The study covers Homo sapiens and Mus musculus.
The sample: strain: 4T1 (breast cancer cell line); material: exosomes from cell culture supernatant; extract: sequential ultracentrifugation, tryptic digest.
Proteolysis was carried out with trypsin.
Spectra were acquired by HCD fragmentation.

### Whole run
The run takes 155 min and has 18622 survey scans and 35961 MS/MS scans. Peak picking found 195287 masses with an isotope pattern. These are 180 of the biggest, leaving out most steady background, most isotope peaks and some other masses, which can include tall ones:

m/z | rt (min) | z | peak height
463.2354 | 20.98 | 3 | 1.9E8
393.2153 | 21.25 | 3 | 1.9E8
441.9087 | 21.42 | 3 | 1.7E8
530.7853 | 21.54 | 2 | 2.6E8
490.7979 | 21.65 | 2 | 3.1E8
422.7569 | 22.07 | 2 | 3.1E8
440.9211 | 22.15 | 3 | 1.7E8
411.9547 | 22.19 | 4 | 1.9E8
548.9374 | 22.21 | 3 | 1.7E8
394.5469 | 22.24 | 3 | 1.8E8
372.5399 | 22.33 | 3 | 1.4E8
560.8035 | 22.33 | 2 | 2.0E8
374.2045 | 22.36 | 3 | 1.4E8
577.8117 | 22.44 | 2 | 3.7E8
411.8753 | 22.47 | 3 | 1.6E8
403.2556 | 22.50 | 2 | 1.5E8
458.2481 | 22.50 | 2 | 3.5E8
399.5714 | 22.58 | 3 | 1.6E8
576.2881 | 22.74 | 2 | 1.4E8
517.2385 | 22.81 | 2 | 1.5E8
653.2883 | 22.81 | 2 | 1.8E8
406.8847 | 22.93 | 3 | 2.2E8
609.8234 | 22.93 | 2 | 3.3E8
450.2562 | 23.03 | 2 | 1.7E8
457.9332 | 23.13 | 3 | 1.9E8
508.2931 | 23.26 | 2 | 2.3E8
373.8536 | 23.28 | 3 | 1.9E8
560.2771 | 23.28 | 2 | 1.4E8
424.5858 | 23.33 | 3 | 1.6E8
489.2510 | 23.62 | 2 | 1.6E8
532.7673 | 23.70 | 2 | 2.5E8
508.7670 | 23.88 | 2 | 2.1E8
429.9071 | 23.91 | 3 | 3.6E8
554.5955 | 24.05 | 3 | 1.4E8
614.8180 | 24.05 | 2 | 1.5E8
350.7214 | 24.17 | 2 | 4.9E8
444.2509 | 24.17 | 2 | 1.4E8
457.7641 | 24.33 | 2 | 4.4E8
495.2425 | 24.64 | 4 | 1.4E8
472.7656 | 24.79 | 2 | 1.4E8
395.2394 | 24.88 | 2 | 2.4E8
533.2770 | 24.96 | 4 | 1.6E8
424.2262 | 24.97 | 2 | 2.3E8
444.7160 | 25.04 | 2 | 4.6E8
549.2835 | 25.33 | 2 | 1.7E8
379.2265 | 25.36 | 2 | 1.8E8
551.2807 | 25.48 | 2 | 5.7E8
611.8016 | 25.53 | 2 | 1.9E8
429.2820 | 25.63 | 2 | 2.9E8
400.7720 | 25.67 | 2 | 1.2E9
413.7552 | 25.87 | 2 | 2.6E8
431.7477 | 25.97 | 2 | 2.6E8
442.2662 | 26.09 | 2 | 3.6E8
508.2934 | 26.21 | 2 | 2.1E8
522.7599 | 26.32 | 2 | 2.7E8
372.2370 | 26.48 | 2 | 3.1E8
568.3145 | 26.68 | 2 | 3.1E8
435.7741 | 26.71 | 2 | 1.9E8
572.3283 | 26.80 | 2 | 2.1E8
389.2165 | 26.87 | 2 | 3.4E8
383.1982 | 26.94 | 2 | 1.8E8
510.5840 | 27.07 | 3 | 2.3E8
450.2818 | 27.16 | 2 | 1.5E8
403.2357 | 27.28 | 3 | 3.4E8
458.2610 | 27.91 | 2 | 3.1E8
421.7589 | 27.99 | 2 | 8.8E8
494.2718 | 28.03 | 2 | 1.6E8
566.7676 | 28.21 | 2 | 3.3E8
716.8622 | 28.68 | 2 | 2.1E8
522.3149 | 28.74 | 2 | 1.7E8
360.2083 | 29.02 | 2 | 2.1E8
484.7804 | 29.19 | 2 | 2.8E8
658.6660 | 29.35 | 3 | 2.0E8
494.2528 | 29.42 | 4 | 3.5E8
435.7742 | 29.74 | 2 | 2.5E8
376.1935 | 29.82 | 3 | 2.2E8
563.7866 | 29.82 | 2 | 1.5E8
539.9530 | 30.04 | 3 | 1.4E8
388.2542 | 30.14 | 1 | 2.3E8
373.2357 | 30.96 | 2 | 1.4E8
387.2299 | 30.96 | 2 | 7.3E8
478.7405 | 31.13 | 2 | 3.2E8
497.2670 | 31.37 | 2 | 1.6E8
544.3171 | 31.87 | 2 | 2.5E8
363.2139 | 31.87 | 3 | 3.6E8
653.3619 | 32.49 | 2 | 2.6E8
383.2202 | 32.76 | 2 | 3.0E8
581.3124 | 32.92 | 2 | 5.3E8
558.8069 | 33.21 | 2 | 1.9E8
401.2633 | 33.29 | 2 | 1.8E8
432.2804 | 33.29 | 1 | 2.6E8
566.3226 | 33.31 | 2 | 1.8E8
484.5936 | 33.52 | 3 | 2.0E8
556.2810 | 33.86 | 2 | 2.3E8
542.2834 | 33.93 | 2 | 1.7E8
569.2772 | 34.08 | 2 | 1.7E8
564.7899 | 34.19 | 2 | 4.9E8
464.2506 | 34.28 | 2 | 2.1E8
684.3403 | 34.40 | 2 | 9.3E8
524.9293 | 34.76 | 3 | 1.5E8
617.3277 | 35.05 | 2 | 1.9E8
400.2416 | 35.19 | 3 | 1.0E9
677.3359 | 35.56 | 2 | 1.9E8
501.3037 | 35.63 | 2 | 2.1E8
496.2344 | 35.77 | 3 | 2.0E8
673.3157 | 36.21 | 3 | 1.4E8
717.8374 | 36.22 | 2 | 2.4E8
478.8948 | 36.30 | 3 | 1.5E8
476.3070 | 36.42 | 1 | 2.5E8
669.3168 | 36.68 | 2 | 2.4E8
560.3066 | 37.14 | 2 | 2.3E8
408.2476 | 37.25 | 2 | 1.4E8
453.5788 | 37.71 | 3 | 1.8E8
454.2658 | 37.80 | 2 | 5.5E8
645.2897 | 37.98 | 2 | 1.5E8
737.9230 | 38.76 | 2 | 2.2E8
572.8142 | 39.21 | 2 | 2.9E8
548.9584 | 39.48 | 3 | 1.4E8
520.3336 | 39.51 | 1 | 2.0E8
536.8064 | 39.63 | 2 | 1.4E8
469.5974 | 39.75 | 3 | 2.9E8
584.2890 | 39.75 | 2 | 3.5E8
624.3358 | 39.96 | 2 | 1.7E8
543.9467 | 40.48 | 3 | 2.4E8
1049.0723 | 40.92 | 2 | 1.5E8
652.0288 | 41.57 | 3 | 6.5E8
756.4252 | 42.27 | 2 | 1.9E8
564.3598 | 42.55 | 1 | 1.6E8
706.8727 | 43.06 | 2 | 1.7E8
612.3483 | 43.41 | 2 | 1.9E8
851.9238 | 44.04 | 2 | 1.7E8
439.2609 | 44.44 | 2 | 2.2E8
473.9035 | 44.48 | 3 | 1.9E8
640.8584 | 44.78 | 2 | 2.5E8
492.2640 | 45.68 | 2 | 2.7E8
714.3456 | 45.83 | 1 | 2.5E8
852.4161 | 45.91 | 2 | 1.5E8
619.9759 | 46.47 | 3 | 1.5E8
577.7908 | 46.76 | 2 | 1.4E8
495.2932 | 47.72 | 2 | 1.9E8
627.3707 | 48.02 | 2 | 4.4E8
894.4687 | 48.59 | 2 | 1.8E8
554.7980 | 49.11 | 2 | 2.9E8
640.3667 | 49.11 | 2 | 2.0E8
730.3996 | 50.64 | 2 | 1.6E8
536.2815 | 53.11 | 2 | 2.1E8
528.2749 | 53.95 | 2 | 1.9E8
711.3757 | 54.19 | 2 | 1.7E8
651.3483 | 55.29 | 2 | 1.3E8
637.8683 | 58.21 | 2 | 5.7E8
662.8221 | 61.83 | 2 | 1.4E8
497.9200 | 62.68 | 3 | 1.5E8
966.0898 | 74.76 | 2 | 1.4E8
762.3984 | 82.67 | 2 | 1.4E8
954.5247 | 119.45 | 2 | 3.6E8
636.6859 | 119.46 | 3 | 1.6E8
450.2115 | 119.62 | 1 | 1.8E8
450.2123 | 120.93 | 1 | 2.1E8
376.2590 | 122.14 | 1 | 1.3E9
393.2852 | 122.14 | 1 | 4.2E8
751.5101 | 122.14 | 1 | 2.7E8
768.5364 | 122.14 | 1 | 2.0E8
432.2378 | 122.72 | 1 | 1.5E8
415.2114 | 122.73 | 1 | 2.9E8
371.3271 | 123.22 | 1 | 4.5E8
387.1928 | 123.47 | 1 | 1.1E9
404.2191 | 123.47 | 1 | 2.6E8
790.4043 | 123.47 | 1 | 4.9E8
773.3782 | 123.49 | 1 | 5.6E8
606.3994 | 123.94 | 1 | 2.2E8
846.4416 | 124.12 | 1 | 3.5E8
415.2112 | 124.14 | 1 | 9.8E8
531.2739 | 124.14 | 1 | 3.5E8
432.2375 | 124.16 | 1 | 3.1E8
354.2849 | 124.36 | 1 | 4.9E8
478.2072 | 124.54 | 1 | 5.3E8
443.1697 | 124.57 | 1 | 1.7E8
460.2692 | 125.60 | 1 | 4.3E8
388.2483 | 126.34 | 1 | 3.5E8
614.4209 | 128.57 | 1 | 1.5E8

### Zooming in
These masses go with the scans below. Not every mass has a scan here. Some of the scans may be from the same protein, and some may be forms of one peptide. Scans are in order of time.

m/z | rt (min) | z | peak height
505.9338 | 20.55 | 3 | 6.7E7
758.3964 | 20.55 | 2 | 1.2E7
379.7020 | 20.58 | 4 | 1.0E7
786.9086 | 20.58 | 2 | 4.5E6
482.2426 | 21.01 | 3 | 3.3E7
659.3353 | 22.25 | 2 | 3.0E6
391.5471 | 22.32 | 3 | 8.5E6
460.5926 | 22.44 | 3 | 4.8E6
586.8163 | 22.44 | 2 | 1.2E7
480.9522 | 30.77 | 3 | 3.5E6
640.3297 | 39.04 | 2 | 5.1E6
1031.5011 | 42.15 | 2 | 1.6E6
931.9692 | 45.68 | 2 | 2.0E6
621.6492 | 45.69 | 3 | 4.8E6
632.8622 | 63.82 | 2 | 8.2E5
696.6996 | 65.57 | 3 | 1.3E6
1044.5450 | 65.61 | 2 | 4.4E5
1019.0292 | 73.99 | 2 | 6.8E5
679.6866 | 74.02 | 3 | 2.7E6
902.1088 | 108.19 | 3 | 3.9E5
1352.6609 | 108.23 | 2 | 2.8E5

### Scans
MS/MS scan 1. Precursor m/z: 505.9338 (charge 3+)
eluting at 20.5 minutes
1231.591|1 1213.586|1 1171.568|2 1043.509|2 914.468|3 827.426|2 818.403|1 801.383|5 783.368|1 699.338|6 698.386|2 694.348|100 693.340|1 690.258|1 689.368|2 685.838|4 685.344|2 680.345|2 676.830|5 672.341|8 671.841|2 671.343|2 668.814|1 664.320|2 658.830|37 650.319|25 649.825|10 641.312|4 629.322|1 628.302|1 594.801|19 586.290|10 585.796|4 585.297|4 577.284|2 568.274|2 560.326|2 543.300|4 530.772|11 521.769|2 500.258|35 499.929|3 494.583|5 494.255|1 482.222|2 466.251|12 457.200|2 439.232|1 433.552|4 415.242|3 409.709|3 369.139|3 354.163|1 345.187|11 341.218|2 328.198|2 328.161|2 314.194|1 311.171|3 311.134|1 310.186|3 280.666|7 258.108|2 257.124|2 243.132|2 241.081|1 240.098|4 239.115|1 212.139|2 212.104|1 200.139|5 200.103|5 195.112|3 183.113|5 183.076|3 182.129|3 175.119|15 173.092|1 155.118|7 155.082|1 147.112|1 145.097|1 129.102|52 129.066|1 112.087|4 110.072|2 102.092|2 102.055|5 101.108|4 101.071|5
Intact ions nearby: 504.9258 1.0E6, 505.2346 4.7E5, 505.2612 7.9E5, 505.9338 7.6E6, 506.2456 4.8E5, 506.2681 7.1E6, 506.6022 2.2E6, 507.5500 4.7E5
Leading candidate: KAQQELEEQTRR
P(correct): 99%
Source protein: Moesin (Msn, P26041)
Assignments:
ion	m/z
y1	175.12
y4	560.33
y4(2+)	280.67
y5	689.37
y5(2+)	345.19
y6	818.40
y6(2+)	409.71
y7(2+)	466.25
y8(2+)	530.77
y9(2+)	594.80
y10(2+)	658.83
y11(2+)	694.35
b2	200.14
b3	328.20
b5	585.30
b6	698.39
b7	827.43
b11(2+)	671.34
y2-NH3	314.19
y3-NH3	415.24
y4-NH3	543.30
y5-NH3	672.34
y6-NH3	801.38
y7-NH3	914.47
y8-NH3	1043.51
y8-H2O(2+)	521.77
y9-NH3	1171.57
y9-H2O(2+)	585.80
y9-NH3(2+)	586.29
y10-H2O(2+)	649.83
y10-NH3(2+)	650.32
y11-H2O(2+)	685.34
y11-NH3(2+)	685.84
b2-H2O	182.13
b2-NH3	183.11
b3-H2O	310.19
b3-NH3	311.17
b4-NH3	439.23
b5-NH3	568.27
a1	101.11
precursor-H2O(3+)	499.93
precursor-NH3(3+)	500.26
AQ internal	200.10
QE-H2O internal	240.10
EL internal	243.13
QQ internal	257.12
QE internal	258.11
AQQ internal	328.16
AQQE internal	457.20
imm. Q	101.07
imm. E	102.06
imm. R-NH3	112.09
b11(2+) iso1	671.84

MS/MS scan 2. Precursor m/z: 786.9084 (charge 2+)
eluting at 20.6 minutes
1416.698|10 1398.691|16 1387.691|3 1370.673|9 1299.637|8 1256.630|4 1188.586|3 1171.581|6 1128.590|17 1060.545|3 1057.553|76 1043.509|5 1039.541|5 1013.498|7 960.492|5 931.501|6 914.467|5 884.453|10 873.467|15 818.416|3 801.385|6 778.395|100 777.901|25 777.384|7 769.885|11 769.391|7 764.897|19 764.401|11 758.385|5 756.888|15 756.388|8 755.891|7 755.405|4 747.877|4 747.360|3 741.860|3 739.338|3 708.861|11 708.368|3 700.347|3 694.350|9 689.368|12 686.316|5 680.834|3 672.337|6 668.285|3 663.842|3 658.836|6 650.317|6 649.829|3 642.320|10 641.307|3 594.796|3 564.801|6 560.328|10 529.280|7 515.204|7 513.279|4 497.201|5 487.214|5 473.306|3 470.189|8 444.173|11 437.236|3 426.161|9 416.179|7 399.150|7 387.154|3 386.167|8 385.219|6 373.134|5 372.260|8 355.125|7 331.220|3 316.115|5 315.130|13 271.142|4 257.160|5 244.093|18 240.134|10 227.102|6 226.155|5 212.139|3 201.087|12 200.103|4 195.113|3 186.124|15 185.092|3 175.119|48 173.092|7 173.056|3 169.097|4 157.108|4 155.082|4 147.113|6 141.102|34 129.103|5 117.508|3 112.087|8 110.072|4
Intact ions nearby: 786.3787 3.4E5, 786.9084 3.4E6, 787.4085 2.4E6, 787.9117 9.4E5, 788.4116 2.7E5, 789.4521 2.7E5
Against scan 1, this peptide measures about 57.02 Da heavier. The peaks in common include scan 1's y1, y4, y5, y6, y9(2+), y10(2+) and y11(2+). Shifted by that mass: scan 1's b2 to 257.16, b3 to 385.22, b5 to 642.32, b6 to 755.41, b7 to 884.45.
Leading candidate: [Carbamidomethyl]-KAQQELEEQTRR
P(correct): 70%
Runners-up: K[Carbamidomethyl]AQQELEEQTRR (20%)
Source protein: Moesin (Msn, P26041)
Assignments, assuming the first:
ion	m/z
y1	175.12
y2	331.22
y4	560.33
y5	689.37
y6	818.42
y7	931.50
y8	1060.55
y9	1188.59
y9(2+)	594.80
y10(2+)	658.84
y11	1387.69
y11(2+)	694.35
b1	186.12
b2	257.16
b3	385.22
b4	513.28
b5	642.32
b6	755.41
b7	884.45
b8	1013.50
b11	1398.69
y1-H2O	157.11
y5-NH3	672.34
y6-NH3	801.39
y7-NH3	914.47
y8-NH3	1043.51
y9-NH3	1171.58
y10-NH3	1299.64
y10-H2O(2+)	649.83
y10-NH3(2+)	650.32
y11-NH3	1370.67
b2-NH3	240.13
precursor-H2O(2+)	777.90
precursor-NH3(2+)	778.40
AQ internal	200.10
QQE internal	386.17
EEQ internal	387.15
imm. R-NH3	112.09

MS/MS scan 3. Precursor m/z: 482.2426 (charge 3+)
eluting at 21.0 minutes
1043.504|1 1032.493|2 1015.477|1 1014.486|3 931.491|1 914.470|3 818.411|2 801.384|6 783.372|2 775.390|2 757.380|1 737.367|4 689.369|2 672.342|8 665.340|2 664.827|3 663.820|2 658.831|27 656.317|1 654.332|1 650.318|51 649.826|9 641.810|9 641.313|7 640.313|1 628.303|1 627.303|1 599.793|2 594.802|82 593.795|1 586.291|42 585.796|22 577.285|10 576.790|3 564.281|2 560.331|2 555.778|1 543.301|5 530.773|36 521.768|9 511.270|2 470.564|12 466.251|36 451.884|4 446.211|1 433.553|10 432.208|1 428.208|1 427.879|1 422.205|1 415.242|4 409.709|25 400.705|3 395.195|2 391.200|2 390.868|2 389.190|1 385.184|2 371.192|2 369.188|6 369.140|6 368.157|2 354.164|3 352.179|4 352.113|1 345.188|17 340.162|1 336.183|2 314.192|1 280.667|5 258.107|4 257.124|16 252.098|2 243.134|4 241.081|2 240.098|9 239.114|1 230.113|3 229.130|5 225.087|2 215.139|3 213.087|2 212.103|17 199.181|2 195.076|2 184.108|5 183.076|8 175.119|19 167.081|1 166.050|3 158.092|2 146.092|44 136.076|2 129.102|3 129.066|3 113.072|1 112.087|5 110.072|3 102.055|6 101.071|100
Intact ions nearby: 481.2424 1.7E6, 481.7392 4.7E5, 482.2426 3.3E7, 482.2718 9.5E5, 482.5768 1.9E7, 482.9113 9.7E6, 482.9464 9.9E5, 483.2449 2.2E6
Relative to scan 1, the neutral mass is about 71.07 Da lighter. Shared peaks include that scan's y5, y5(2+), y6, y6(2+), y7(2+), y8(2+), y9(2+) and y10(2+). Moved by the same mass: that scan's b2 to 129.07 (b1 here), b3 to 257.12 (b2 here), b6 to 627.30 (b5 here).
Leading candidate: [Carbamidomethyl]-AQQELEEQTRR
P(correct): 85%
Runners-up: something else (15%)
Source protein: Moesin (Msn, P26041)
Assignments:
ion	m/z
y1	175.12
y4	560.33
y4(2+)	280.67
y5	689.37
y5(2+)	345.19
y6	818.41
y6(2+)	409.71
y7	931.49
y7(2+)	466.25
y8(2+)	530.77
y9(2+)	594.80
y10(2+)	658.83
b1	129.07
b2	257.12
b3	385.18
b5	627.30
y1-NH3	158.09
y2-NH3	314.19
y3-NH3	415.24
y4-NH3	543.30
y5-NH3	672.34
y5-H2O(2+)	336.18
y6-NH3	801.38
y6-H2O(2+)	400.71
y7-NH3	914.47
y8-NH3	1043.50
y8-H2O(2+)	521.77
y9-H2O(2+)	585.80
y9-NH3(2+)	586.29
y10-H2O(2+)	649.83
y10-NH3(2+)	650.32
b2-H2O	239.11
b2-NH3	240.10
b3-NH3	368.16
a1	101.07
a2	229.13
QT-H2O internal	212.10
EL-CO internal	215.14
QT internal	230.11
EL internal	243.13
QE internal	258.11
QEL internal	371.19
imm. E	102.06
imm. R-NH3	112.09

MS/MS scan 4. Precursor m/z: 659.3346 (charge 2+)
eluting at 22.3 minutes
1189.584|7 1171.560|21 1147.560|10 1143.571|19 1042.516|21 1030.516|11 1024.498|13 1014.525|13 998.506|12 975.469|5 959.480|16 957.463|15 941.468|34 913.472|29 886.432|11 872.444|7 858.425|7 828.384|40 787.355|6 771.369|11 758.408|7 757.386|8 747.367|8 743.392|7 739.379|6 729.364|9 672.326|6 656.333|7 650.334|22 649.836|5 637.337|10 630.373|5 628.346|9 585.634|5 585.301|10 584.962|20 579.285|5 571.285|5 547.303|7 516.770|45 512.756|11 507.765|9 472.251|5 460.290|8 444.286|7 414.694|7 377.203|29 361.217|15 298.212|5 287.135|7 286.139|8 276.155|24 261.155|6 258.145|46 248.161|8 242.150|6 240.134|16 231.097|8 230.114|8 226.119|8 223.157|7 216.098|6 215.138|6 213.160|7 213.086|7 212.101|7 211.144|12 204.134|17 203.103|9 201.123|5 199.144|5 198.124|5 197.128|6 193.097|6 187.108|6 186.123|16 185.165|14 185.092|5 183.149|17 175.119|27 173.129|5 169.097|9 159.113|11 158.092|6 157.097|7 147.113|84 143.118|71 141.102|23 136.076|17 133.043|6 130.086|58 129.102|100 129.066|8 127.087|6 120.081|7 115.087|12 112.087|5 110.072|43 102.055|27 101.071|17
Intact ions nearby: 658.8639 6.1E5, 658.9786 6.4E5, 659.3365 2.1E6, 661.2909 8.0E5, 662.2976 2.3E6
Leading candidate: [Carbamidomethyl]-LDEREAGITEK
P(correct): 80%
Runners-up: something else (20%)
Source protein: Triosephosphate isomerase (Tpi1, P17751), if the peptide is right
Assignments:
ion	m/z
y1	147.11
y2	276.16
y3	377.20
y5	547.30
y9(2+)	516.77
y10	1147.56
b2	286.14
b4	571.29
b6	771.37
b7	828.38
b7(2+)	414.69
b8	941.47
b9	1042.52
b10	1171.56
y1-H2O	129.10
y1-NH3	130.09
y9-H2O	1014.53
y9-H2O(2+)	507.77
b9-H2O	1024.50
b9-H2O(2+)	512.76
a1	143.12
a2	258.15
a8	913.47
a10	1143.57
precursor-H2O(2+)	650.33
AG-CO internal	101.07
AG internal	129.07
IT-H2O internal	197.13
TE-CO internal	203.10
TE-H2O internal	213.09
IT internal	215.14
TE internal	231.10
AGI internal	242.15
imm. E	102.06
imm. R-NH3	112.09

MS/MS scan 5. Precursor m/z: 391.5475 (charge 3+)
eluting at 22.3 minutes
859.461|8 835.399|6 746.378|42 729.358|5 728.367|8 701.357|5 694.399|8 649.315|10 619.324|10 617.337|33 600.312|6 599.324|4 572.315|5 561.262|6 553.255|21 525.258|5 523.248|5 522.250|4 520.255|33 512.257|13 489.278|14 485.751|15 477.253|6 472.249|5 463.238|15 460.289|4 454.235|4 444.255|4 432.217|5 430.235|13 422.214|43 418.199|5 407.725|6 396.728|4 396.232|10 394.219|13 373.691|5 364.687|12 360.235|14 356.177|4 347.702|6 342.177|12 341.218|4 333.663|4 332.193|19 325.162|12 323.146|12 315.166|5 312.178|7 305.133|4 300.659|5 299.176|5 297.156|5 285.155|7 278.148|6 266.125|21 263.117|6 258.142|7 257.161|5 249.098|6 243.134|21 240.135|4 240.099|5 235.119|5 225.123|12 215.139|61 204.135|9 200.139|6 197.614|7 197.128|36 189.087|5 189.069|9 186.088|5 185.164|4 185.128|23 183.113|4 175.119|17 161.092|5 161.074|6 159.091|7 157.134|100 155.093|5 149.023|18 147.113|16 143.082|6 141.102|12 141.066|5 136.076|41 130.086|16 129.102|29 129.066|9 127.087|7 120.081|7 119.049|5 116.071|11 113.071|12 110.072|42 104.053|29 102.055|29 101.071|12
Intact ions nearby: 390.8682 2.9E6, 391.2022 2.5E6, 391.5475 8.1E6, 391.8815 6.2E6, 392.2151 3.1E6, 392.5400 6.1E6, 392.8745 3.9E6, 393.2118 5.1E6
Leading candidate: ALELEQE[Carbamidomethyl]RK
P(correct): 45%
Runners-up: something else (55%)
Source protein: Moesin (Msn, P26041), if the peptide is right
Assignments:
ion	m/z
y1	147.11
y3	489.28
y4	617.34
y5	746.38
y5(2+)	373.69
y6	859.46
y6(2+)	430.24
b2	185.13
y1-H2O	129.10
y1-NH3	130.09
y3-NH3	472.25
y4-H2O	599.32
y4-NH3	600.31
y4-NH3(2+)	300.66
y5-H2O	728.37
y5-NH3	729.36
y5-H2O(2+)	364.69
y7-H2O(2+)	485.75
a2	157.13
imm. Q	101.07
imm. E	102.06

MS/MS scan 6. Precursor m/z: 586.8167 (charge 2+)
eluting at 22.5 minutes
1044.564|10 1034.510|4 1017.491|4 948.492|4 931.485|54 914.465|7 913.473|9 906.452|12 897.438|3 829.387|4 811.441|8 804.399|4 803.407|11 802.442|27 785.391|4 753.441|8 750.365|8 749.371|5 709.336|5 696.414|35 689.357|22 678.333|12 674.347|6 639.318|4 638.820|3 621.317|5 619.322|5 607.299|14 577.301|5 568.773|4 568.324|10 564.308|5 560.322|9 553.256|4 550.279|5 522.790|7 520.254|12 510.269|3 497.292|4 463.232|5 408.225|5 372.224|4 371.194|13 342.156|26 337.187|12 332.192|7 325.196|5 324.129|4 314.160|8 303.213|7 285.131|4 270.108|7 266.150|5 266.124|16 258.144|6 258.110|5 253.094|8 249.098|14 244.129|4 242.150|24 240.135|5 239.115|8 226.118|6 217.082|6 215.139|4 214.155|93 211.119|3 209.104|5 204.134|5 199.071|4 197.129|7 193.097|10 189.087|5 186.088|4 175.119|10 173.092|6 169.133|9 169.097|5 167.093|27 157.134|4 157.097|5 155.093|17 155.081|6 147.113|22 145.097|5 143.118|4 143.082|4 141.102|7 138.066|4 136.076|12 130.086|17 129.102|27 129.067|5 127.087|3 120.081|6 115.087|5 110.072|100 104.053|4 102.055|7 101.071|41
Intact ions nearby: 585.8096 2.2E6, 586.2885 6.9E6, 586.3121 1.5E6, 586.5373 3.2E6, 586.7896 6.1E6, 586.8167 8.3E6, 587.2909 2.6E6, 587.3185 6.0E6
Leading candidate: [Carbamidomethyl]-ALELEQERK
P(correct): 80%
Runners-up: something else (20%)
Source protein: Moesin (Msn, P26041), if the peptide is right
Assignments:
ion	m/z
y1	147.11
y2	303.21
y4	560.32
y5	689.36
y6	802.44
y7	931.49
y8	1044.56
y8(2+)	522.79
b1	129.07
b2	242.15
b3	371.19
y1-H2O	129.10
y1-NH3	130.09
y7-H2O	913.47
y7-NH3	914.47
a1	101.07
a2	214.16
imm. E	102.06

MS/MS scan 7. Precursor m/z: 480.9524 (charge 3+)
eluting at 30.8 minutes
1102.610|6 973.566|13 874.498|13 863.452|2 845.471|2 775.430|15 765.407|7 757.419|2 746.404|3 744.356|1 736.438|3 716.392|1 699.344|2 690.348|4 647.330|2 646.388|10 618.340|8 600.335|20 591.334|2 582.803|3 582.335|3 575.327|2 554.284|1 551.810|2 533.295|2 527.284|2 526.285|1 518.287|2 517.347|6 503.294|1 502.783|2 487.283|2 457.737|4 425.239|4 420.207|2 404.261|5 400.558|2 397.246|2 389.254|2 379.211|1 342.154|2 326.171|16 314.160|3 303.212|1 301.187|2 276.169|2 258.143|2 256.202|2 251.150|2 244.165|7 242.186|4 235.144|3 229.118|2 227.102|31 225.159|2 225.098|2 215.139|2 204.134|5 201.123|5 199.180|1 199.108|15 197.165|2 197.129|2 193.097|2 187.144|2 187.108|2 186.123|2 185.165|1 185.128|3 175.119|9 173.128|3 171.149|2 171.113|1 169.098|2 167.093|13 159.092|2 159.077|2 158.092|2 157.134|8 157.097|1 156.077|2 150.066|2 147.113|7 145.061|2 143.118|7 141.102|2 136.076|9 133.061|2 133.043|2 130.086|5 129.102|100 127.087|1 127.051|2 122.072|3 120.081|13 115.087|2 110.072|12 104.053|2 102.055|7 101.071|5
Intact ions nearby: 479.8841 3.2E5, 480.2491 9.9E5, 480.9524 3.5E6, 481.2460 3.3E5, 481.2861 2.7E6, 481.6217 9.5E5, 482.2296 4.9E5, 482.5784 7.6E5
Leading candidate: LKPEVVEELTRK
P(correct): 99%
Source protein: Neuronal calcium sensor 1 (Ncs1, Q8BNY6)
Assignments:
ion	m/z
y1	147.11
y2	303.21
y3	404.26
y4	517.35
y5	646.39
y6	775.43
y7	874.50
y8	973.57
y8(2+)	487.28
y9	1102.61
y9(2+)	551.81
y10(2+)	600.34
y10(3+)	400.56
b2	242.19
y1-H2O	129.10
y1-NH3	130.09
y6-H2O	757.42
y6-H2O(2+)	379.21
y10-H2O(2+)	591.33
b2-NH3	225.16
PEV internal	326.17
PEVV internal	425.24
PEVVE internal	554.28
imm. E	102.06

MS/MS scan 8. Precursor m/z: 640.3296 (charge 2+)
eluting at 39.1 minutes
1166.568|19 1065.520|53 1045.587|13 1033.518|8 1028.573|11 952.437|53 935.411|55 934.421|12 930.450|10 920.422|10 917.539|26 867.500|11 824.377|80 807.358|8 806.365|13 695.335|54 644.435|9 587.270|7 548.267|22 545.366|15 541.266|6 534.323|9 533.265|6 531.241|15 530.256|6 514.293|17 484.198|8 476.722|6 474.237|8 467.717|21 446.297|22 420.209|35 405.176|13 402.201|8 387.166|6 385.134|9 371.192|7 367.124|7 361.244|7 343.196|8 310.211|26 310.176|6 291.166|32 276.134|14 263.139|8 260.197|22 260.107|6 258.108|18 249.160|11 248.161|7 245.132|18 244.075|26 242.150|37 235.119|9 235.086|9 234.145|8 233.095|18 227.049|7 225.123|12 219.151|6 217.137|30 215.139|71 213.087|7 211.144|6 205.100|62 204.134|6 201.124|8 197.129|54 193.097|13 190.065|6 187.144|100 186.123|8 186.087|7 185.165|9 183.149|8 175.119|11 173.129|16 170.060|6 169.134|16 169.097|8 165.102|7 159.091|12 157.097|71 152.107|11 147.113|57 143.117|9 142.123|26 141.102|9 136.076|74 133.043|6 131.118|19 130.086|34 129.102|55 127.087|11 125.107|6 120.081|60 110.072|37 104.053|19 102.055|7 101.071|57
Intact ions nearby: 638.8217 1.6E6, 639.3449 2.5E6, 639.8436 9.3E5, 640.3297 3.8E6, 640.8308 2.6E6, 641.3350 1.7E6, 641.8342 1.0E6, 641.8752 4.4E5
Leading candidate: LTLQEFQEGSK
P(correct): 99%
Source protein: Neuronal calcium sensor 1 (Ncs1, Q8BNY6)
Assignments:
ion	m/z
y1	147.11
y2	234.15
y3	291.17
y4	420.21
y5	548.27
y6	695.34
y7	824.38
y8	952.44
y8(2+)	476.72
y9	1065.52
y9(2+)	533.27
y10	1166.57
b2	215.14
y1-H2O	129.10
y1-NH3	130.09
y4-H2O	402.20
y5-H2O	530.26
y5-NH3	531.24
y7-H2O	806.37
y7-NH3	807.36
y8-H2O	934.42
y8-NH3	935.41
y8-H2O(2+)	467.72
b2-H2O	197.13
b3-H2O	310.21
a2	187.14
LQ internal	242.15
QE internal	258.11
FQ internal	276.13
TLQ internal	343.20
LQE internal	371.19
QEF-H2O internal	387.17
QEF internal	405.18
imm. Q	101.07
imm. E	102.06
imm. F	120.08
Probable second peptide in the scan: TMQGSEVVSVLK (2+), giving b2 233.10, y2 260.20, y4 446.30, y5 545.37, y6 644.44, y10 1045.59

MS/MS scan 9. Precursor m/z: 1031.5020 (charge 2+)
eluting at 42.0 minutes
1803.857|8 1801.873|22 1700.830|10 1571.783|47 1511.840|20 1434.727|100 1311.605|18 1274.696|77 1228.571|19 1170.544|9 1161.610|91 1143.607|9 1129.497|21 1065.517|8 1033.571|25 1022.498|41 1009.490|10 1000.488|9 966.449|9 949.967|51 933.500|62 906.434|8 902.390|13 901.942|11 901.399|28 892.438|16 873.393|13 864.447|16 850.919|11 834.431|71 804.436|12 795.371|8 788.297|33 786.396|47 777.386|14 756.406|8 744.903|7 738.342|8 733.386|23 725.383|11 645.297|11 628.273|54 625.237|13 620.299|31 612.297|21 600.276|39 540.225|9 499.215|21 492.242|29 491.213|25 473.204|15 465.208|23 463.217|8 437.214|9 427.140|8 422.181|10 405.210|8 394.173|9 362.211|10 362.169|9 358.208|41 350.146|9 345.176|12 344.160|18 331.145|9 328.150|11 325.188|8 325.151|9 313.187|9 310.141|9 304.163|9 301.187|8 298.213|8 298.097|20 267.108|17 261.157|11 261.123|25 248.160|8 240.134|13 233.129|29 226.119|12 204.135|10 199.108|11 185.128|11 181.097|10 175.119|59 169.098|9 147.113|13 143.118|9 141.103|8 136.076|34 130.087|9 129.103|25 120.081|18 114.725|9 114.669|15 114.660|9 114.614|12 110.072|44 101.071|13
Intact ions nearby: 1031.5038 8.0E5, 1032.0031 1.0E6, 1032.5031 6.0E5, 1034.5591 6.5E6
Leading candidate: YPTEHC[Carbamidomethyl]IEVVTLQSTER
P(correct): 99%
Source protein: Urokinase plasminogen activator surface receptor (Plaur, P35456)
Assignments:
ion	m/z
y1	175.12
y2	304.16
y3	405.21
y4	492.24
y5	620.30
y6	733.39
y7	834.43
y8	933.50
y10	1161.61
y11	1274.70
y12	1434.73
y13	1571.78
y13(2+)	786.40
y14	1700.83
y14(2+)	850.92
y15	1801.87
y16(2+)	949.97
b2	261.12
b3	362.17
b4	491.21
b5	628.27
b6	788.30
b9	1129.50
b10	1228.57
y10-H2O	1143.61
y13-H2O(2+)	777.39
y15-H2O(2+)	892.44
b3-H2O	344.16
b4-H2O	473.20
b11-H2O	1311.61
a2	233.13
a4	463.22
a5	600.28
precursor-H2O(2+)	1022.50
PT-H2O internal	181.10
PT internal	199.11
EH internal	267.11
HC[Carbamidomethyl] internal	298.10
PTE-H2O internal	310.14
PTE internal	328.15
EHC[Carbamidomethyl] internal	427.14
PTEH internal	465.21
EHC[Carbamidomethyl]I internal	540.23
PTEHC[Carbamidomethyl] internal	625.24
imm. Q	101.07
imm. H	110.07
imm. Y	136.08

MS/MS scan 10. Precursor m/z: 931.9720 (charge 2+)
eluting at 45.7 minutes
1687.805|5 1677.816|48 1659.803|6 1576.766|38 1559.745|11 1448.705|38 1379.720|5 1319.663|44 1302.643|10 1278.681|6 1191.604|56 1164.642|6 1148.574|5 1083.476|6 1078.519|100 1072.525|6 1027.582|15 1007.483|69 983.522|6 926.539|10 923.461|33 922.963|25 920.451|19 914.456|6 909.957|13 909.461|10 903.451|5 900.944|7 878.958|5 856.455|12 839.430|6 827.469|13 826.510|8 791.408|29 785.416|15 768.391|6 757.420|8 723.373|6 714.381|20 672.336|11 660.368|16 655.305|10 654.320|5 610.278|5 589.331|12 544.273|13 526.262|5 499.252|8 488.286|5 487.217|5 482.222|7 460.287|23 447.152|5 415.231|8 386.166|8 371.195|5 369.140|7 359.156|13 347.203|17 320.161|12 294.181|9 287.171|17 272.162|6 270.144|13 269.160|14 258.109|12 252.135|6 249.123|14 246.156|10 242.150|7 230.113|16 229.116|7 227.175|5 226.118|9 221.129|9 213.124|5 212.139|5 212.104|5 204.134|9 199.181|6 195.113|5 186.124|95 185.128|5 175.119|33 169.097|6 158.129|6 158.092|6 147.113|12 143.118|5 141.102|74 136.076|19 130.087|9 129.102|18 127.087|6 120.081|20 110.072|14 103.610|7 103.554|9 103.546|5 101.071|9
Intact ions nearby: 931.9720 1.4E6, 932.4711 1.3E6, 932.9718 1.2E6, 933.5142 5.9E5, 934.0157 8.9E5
Leading candidate: [Carbamidomethyl]-KTQEQLASEMAELTAR
P(correct): 90%
Source protein: Moesin (Msn, P26041)
Assignments:
ion	m/z
y1	175.12
y2	246.16
y3	347.20
y4	460.29
y5	589.33
y6	660.37
y7	791.41
y8	920.45
y9	1007.48
y10	1078.52
y11	1191.60
y12	1319.66
y13	1448.71
y14	1576.77
y15	1677.82
b1	186.12
b2	287.17
b3	415.23
b4	544.27
b5	672.34
b6	785.42
b7	856.46
b9	1072.53
y1-NH3	158.09
y12-NH3	1302.64
y14-NH3	1559.75
y15-H2O	1659.80
b2-H2O	269.16
b2-NH3	270.14
b4-H2O	526.26
b5-H2O	654.32
b5-NH3	655.31
b6-NH3	768.39
b7-NH3	839.43
a1	158.13
a6	757.42
precursor-H2O(2+)	922.96
precursor-NH3(2+)	923.46
LA internal	185.13
TQ-H2O internal	212.10
TQ internal	230.11
QL internal	242.15
QE internal	258.11
LAS internal	272.16
TQE internal	359.16
EQL internal	371.20
QEQ internal	386.17
TQEQ internal	487.22
QEQL internal	499.25
imm. Q	101.07

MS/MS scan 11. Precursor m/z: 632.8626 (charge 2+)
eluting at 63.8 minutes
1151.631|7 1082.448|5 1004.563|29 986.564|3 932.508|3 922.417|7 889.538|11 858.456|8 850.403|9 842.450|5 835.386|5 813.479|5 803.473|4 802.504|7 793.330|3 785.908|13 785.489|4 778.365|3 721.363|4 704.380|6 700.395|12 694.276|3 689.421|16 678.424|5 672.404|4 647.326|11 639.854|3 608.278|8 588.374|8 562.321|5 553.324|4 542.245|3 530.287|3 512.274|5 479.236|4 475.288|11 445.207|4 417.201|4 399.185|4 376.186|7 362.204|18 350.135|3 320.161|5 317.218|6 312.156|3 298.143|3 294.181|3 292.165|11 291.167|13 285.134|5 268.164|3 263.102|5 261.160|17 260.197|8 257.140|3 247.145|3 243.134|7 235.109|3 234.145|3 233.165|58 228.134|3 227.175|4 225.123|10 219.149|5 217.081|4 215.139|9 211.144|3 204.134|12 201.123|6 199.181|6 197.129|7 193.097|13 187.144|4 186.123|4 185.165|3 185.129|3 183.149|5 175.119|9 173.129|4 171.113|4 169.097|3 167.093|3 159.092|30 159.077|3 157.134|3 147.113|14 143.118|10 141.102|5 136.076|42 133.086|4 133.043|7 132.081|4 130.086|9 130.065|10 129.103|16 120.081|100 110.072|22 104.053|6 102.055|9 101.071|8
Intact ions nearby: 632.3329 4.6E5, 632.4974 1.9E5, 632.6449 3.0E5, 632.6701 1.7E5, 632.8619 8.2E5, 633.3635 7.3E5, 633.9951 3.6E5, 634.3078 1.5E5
Leading candidate: LFDSLTLLASGK
P(correct): 99%
Source protein: Broad substrate specificity ATP-binding cassette transporter ABCG2 (Abcg2, Q7TMS5)
Assignments:
ion	m/z
y1	147.11
y2	204.13
y3	291.17
y4	362.20
y5	475.29
y6	588.37
y7	689.42
y8	802.50
y9	889.54
y10	1004.56
y11	1151.63
b2	261.16
b3	376.19
y1-H2O	129.10
y1-NH3	130.09
y2-H2O	186.12
b4-H2O	445.21
a2	233.17
LA-CO internal	157.13
AS internal	159.08
SL-CO internal	173.13
LA internal	185.13
LT-CO internal	187.14
LT-H2O internal	197.13
LL-CO internal	199.18
SL internal	201.12
LT internal	215.14
LL internal	227.18
FD-CO internal	235.11
FD internal	263.10
FDS internal	350.14
DSLT internal	417.20
imm. F	120.08

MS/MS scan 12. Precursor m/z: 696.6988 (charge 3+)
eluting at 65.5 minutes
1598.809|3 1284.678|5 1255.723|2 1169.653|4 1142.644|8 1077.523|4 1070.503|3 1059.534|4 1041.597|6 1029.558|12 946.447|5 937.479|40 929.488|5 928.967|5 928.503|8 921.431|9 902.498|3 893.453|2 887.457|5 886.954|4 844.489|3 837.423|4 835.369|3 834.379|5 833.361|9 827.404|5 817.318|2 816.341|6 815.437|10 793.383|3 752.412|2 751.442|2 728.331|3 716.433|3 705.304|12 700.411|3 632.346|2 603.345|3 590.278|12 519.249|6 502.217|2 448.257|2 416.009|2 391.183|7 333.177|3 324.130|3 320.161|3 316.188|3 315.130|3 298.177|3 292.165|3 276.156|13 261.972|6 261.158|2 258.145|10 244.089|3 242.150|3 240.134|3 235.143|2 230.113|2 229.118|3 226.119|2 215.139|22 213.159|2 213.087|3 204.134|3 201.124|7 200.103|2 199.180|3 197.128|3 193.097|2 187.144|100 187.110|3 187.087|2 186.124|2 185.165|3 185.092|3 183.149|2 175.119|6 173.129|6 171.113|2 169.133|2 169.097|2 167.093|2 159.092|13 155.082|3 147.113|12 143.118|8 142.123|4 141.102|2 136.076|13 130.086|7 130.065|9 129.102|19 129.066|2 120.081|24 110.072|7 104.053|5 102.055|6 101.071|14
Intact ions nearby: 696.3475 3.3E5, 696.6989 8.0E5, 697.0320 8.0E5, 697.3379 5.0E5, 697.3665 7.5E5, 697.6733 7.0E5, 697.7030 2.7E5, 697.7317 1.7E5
Leading candidate: TITVTRLEDLLQDAQDEK
P(correct): 99%
Source protein: Plectin (Plec, Q9QXS1)
Assignments:
ion	m/z
y1	147.11
y2	276.16
y3	391.18
y5	590.28
y6	705.30
y7	833.36
y8	946.45
y9	1059.53
y14(2+)	837.42
y15(2+)	886.95
y16(2+)	937.48
b2	215.14
b3	316.19
b9	1029.56
b10	1142.64
b11	1255.72
y1-H2O	129.10
y1-NH3	130.09
y2-H2O	258.15
y3-H2O(2+)	187.09
y4-NH3	502.22
y7-NH3	816.34
y16-NH3(2+)	928.97
b2-H2O	197.13
b3-H2O	298.18
a2	187.14
TV-CO internal	173.13
AQ internal	200.10
TV internal	201.12
DL internal	229.12
LQ internal	242.15
QDA internal	315.13
imm. Q	101.07
imm. E	102.06
y15(2+) iso1	887.46

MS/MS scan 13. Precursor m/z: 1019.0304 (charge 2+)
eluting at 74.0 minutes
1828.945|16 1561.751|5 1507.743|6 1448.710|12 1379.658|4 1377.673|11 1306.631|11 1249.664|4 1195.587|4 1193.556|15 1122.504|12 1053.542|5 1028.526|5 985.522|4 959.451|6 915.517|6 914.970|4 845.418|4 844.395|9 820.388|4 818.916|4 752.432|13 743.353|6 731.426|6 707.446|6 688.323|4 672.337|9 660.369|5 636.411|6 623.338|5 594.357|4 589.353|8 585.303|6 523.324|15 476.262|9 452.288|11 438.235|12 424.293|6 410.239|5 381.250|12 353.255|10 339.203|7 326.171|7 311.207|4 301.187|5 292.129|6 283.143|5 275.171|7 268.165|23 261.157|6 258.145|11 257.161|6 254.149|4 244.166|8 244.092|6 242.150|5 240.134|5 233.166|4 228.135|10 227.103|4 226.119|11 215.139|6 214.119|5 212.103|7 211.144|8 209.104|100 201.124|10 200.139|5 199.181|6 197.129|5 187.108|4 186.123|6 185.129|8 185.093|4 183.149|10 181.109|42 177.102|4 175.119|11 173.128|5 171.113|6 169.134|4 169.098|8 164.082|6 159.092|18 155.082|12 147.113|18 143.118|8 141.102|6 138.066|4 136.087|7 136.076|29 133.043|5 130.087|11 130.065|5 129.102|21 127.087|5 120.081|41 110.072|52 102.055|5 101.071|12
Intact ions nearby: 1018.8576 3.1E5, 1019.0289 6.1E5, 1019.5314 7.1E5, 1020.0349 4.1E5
Leading candidate: HAPGLIAALAYDTASFYQK
P(correct): 99%
Source protein: BRO1 domain-containing protein BROX (Brox, Q8K2Q7)
Assignments:
ion	m/z
y1	147.11
y2	275.17
y3	438.24
y4	585.30
y5	672.34
y8	959.45
y9	1122.50
y10	1193.56
y11	1306.63
y12	1377.67
y13	1448.71
y17	1828.95
y17(2+)	914.97
b2	209.10
b5	476.26
b6	589.35
b8	731.43
y1-H2O	129.10
y1-NH3	130.09
y2-H2O	257.16
y2-NH3	258.15
a2	181.11
PG-CO internal	127.09
AP-CO internal	141.10
GL-CO internal	143.12
PG internal	155.08
AP internal	169.10
GL internal	171.11
IA internal	185.13
APG internal	226.12
PGL internal	268.17
YQ internal	292.13
APGL internal	339.20
PGLI internal	381.25
PGLIA internal	452.29
PGLIAA internal	523.32
imm. Q	101.07
imm. H	110.07
imm. F	120.08
imm. Y	136.08

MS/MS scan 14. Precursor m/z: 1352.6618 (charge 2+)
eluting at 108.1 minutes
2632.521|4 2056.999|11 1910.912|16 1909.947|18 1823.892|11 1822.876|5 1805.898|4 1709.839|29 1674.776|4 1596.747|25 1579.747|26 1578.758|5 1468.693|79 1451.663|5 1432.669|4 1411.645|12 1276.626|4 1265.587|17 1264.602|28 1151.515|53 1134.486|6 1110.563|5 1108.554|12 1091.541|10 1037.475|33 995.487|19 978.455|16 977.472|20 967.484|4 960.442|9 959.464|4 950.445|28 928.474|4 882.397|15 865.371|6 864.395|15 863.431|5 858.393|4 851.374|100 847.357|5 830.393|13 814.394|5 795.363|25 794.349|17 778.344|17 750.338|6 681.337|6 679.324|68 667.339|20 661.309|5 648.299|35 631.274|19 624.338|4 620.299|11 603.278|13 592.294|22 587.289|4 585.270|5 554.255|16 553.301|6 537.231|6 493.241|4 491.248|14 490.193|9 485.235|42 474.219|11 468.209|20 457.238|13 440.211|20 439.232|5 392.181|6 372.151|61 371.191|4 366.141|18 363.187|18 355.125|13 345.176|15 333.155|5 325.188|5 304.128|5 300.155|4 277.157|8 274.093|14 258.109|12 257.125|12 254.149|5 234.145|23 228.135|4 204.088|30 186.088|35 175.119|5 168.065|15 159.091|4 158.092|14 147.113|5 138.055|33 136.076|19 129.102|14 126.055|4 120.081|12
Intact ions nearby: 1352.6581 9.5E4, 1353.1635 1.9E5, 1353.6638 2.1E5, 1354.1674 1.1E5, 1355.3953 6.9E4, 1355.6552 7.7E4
Leading candidate: NAADLYFSLLQGFINSVGDSTQESK
P(correct): 99%
Source protein: BRO1 domain-containing protein BROX (Brox, Q8K2Q7)
Assignments:
ion	m/z
y1	147.11
y2	234.15
y3	363.19
y4	491.25
y5	592.29
y6	679.32
y7	794.35
y8	851.37
y9	950.45
y10	1037.48
y11	1151.52
y12	1264.60
y14	1468.69
y15	1596.75
y16	1709.84
y18	1909.95
y19	2057.00
b2	186.09
b3	257.13
b4	372.15
b5	485.24
b6	648.30
b7	795.36
b8	882.40
b9	995.49
b10	1108.55
y1-H2O	129.10
y3-H2O	345.18
y4-NH3	474.22
y6-H2O	661.31
y11-NH3	1134.49
y14-NH3	1451.66
y15-H2O	1578.76
y17-NH3	1805.90
b4-NH3	355.13
b5-NH3	468.21
b6-NH3	631.27
b7-NH3	778.34
b8-H2O	864.40
b8-NH3	865.37
b9-H2O	977.47
b9-NH3	978.46
b10-NH3	1091.54
b12-NH3	1276.63
a2	158.09
a5	457.24
a9	967.48
IN internal	228.14
QE internal	258.11
ADL internal	300.16
QGF internal	333.16
AADL internal	371.19
DLY internal	392.18
imm. F	120.08
imm. Y	136.08

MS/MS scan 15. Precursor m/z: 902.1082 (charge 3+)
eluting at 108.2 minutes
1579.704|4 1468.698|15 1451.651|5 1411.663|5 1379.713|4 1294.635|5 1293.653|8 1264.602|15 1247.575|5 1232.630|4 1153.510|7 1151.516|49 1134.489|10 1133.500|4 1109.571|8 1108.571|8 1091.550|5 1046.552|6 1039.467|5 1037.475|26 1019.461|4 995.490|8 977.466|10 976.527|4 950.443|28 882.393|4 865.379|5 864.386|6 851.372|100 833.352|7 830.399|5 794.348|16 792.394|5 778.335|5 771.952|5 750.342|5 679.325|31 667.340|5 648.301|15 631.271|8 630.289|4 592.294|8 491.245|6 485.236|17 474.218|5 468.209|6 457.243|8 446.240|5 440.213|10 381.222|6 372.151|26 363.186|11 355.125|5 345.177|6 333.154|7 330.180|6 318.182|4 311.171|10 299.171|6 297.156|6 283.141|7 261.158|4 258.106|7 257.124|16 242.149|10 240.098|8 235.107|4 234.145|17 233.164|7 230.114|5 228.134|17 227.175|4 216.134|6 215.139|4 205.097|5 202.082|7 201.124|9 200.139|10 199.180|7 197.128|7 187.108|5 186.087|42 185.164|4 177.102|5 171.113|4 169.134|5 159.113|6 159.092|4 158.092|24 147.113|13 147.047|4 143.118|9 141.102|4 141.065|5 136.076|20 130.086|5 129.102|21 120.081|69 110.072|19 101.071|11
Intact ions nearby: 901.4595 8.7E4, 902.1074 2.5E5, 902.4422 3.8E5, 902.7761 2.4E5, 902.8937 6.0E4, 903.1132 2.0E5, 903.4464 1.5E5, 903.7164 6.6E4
Same neutral mass as scan 14, in a different charge state and at about the same time. Recurring here: that scan's y6, y7, y8, y9, y10, y11, y12 and y14.
Leading candidate: NAADLYFSLLQGFINSVGDSTQESK
P(correct): 99%
Source protein: BRO1 domain-containing protein BROX (Brox, Q8K2Q7)
Assignments:
ion	m/z
y1	147.11
y2	234.15
y3	363.19
y4	491.25
y5	592.29
y6	679.33
y7	794.35
y8	851.37
y9	950.44
y10	1037.48
y11	1151.52
y12	1264.60
y13	1411.66
y14	1468.70
b2	186.09
b3	257.12
b4	372.15
b5	485.24
b6	648.30
b8	882.39
b9	995.49
b10	1108.57
b12	1293.65
y1-H2O	129.10
y1-NH3	130.09
y2-H2O	216.13
y3-H2O	345.18
y4-NH3	474.22
y10-H2O	1019.46
y11-H2O	1133.50
y11-NH3	1134.49
y12-NH3	1247.58
y14-NH3	1451.65
y15-NH3	1579.70
b3-NH3	240.10
b4-NH3	355.13
b5-NH3	468.21
b6-H2O	630.29
b6-NH3	631.27
b7-NH3	778.34
b8-H2O	864.39
b8-NH3	865.38
b9-H2O	977.47
b10-NH3	1091.55
a2	158.09
a5	457.24
SV-CO internal	159.11
GF-CO internal	177.10
SV internal	187.11
LL-CO internal	199.18
IN-CO internal	200.14
SL internal	201.12
NS internal	202.08
GF internal	205.10
LL internal	227.18
IN internal	228.13
TQ internal	230.11
FI-CO internal	233.16
FS internal	235.11
LQ internal	242.15
FI internal	261.16
LQG internal	299.17
GFI internal	318.18
QGF internal	333.15
LQGF internal	446.24
imm. Q	101.07
imm. F	120.08
imm. Y	136.08
b10 iso1	1109.57

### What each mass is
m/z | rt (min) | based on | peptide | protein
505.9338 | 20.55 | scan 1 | KAQQELEEQTRR | Msn
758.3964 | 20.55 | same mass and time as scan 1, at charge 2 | KAQQELEEQTRR | Msn
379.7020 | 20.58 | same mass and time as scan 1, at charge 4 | KAQQELEEQTRR | Msn
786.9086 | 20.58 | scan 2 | [Carbamidomethyl]-KAQQELEEQTRR (site uncertain) | Msn
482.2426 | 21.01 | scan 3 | [Carbamidomethyl]-AQQELEEQTRR | Msn
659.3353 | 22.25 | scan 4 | [Carbamidomethyl]-LDEREAGITEK (uncertain) | Tpi1, if the peptide is right
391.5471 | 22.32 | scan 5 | ALELEQE[Carbamidomethyl]RK (only a guess) | Msn, if the peptide is right
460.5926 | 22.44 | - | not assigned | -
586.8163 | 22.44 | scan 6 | [Carbamidomethyl]-ALELEQERK (uncertain) | Msn, if the peptide is right
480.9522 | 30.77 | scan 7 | LKPEVVEELTRK | Ncs1
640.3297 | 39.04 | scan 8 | LTLQEFQEGSK | Ncs1
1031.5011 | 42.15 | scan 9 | YPTEHC[Carbamidomethyl]IEVVTLQSTER | Plaur
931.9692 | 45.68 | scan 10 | [Carbamidomethyl]-KTQEQLASEMAELTAR | Msn
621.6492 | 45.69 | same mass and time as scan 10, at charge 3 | [Carbamidomethyl]-KTQEQLASEMAELTAR | Msn
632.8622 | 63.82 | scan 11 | LFDSLTLLASGK | Abcg2
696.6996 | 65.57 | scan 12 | TITVTRLEDLLQDAQDEK | Plec
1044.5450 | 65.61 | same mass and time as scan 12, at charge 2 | TITVTRLEDLLQDAQDEK | Plec
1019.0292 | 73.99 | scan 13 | HAPGLIAALAYDTASFYQK | Brox
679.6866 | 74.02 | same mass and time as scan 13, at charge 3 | HAPGLIAALAYDTASFYQK | Brox
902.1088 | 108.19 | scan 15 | NAADLYFSLLQGFINSVGDSTQESK | Brox
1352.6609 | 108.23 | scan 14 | NAADLYFSLLQGFINSVGDSTQESK | Brox

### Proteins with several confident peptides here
- Scans 1, 2, 3 and 10: 3 peptides of Moesin (Msn, P26041). These scans cover residues 360-371 and 412-427 of its 577 residues. Scans 5 and 6 may belong here too.
- Scans 7 and 8: 2 peptides of Neuronal calcium sensor 1 (Ncs1, Q8BNY6). These scans cover residues 8-19 and 164-174 of its 190 residues.
- Scans 13, 14 and 15: 2 peptides of BRO1 domain-containing protein BROX (Brox, Q8K2Q7). These scans cover residues 59-83 and 204-222 of its 411 residues.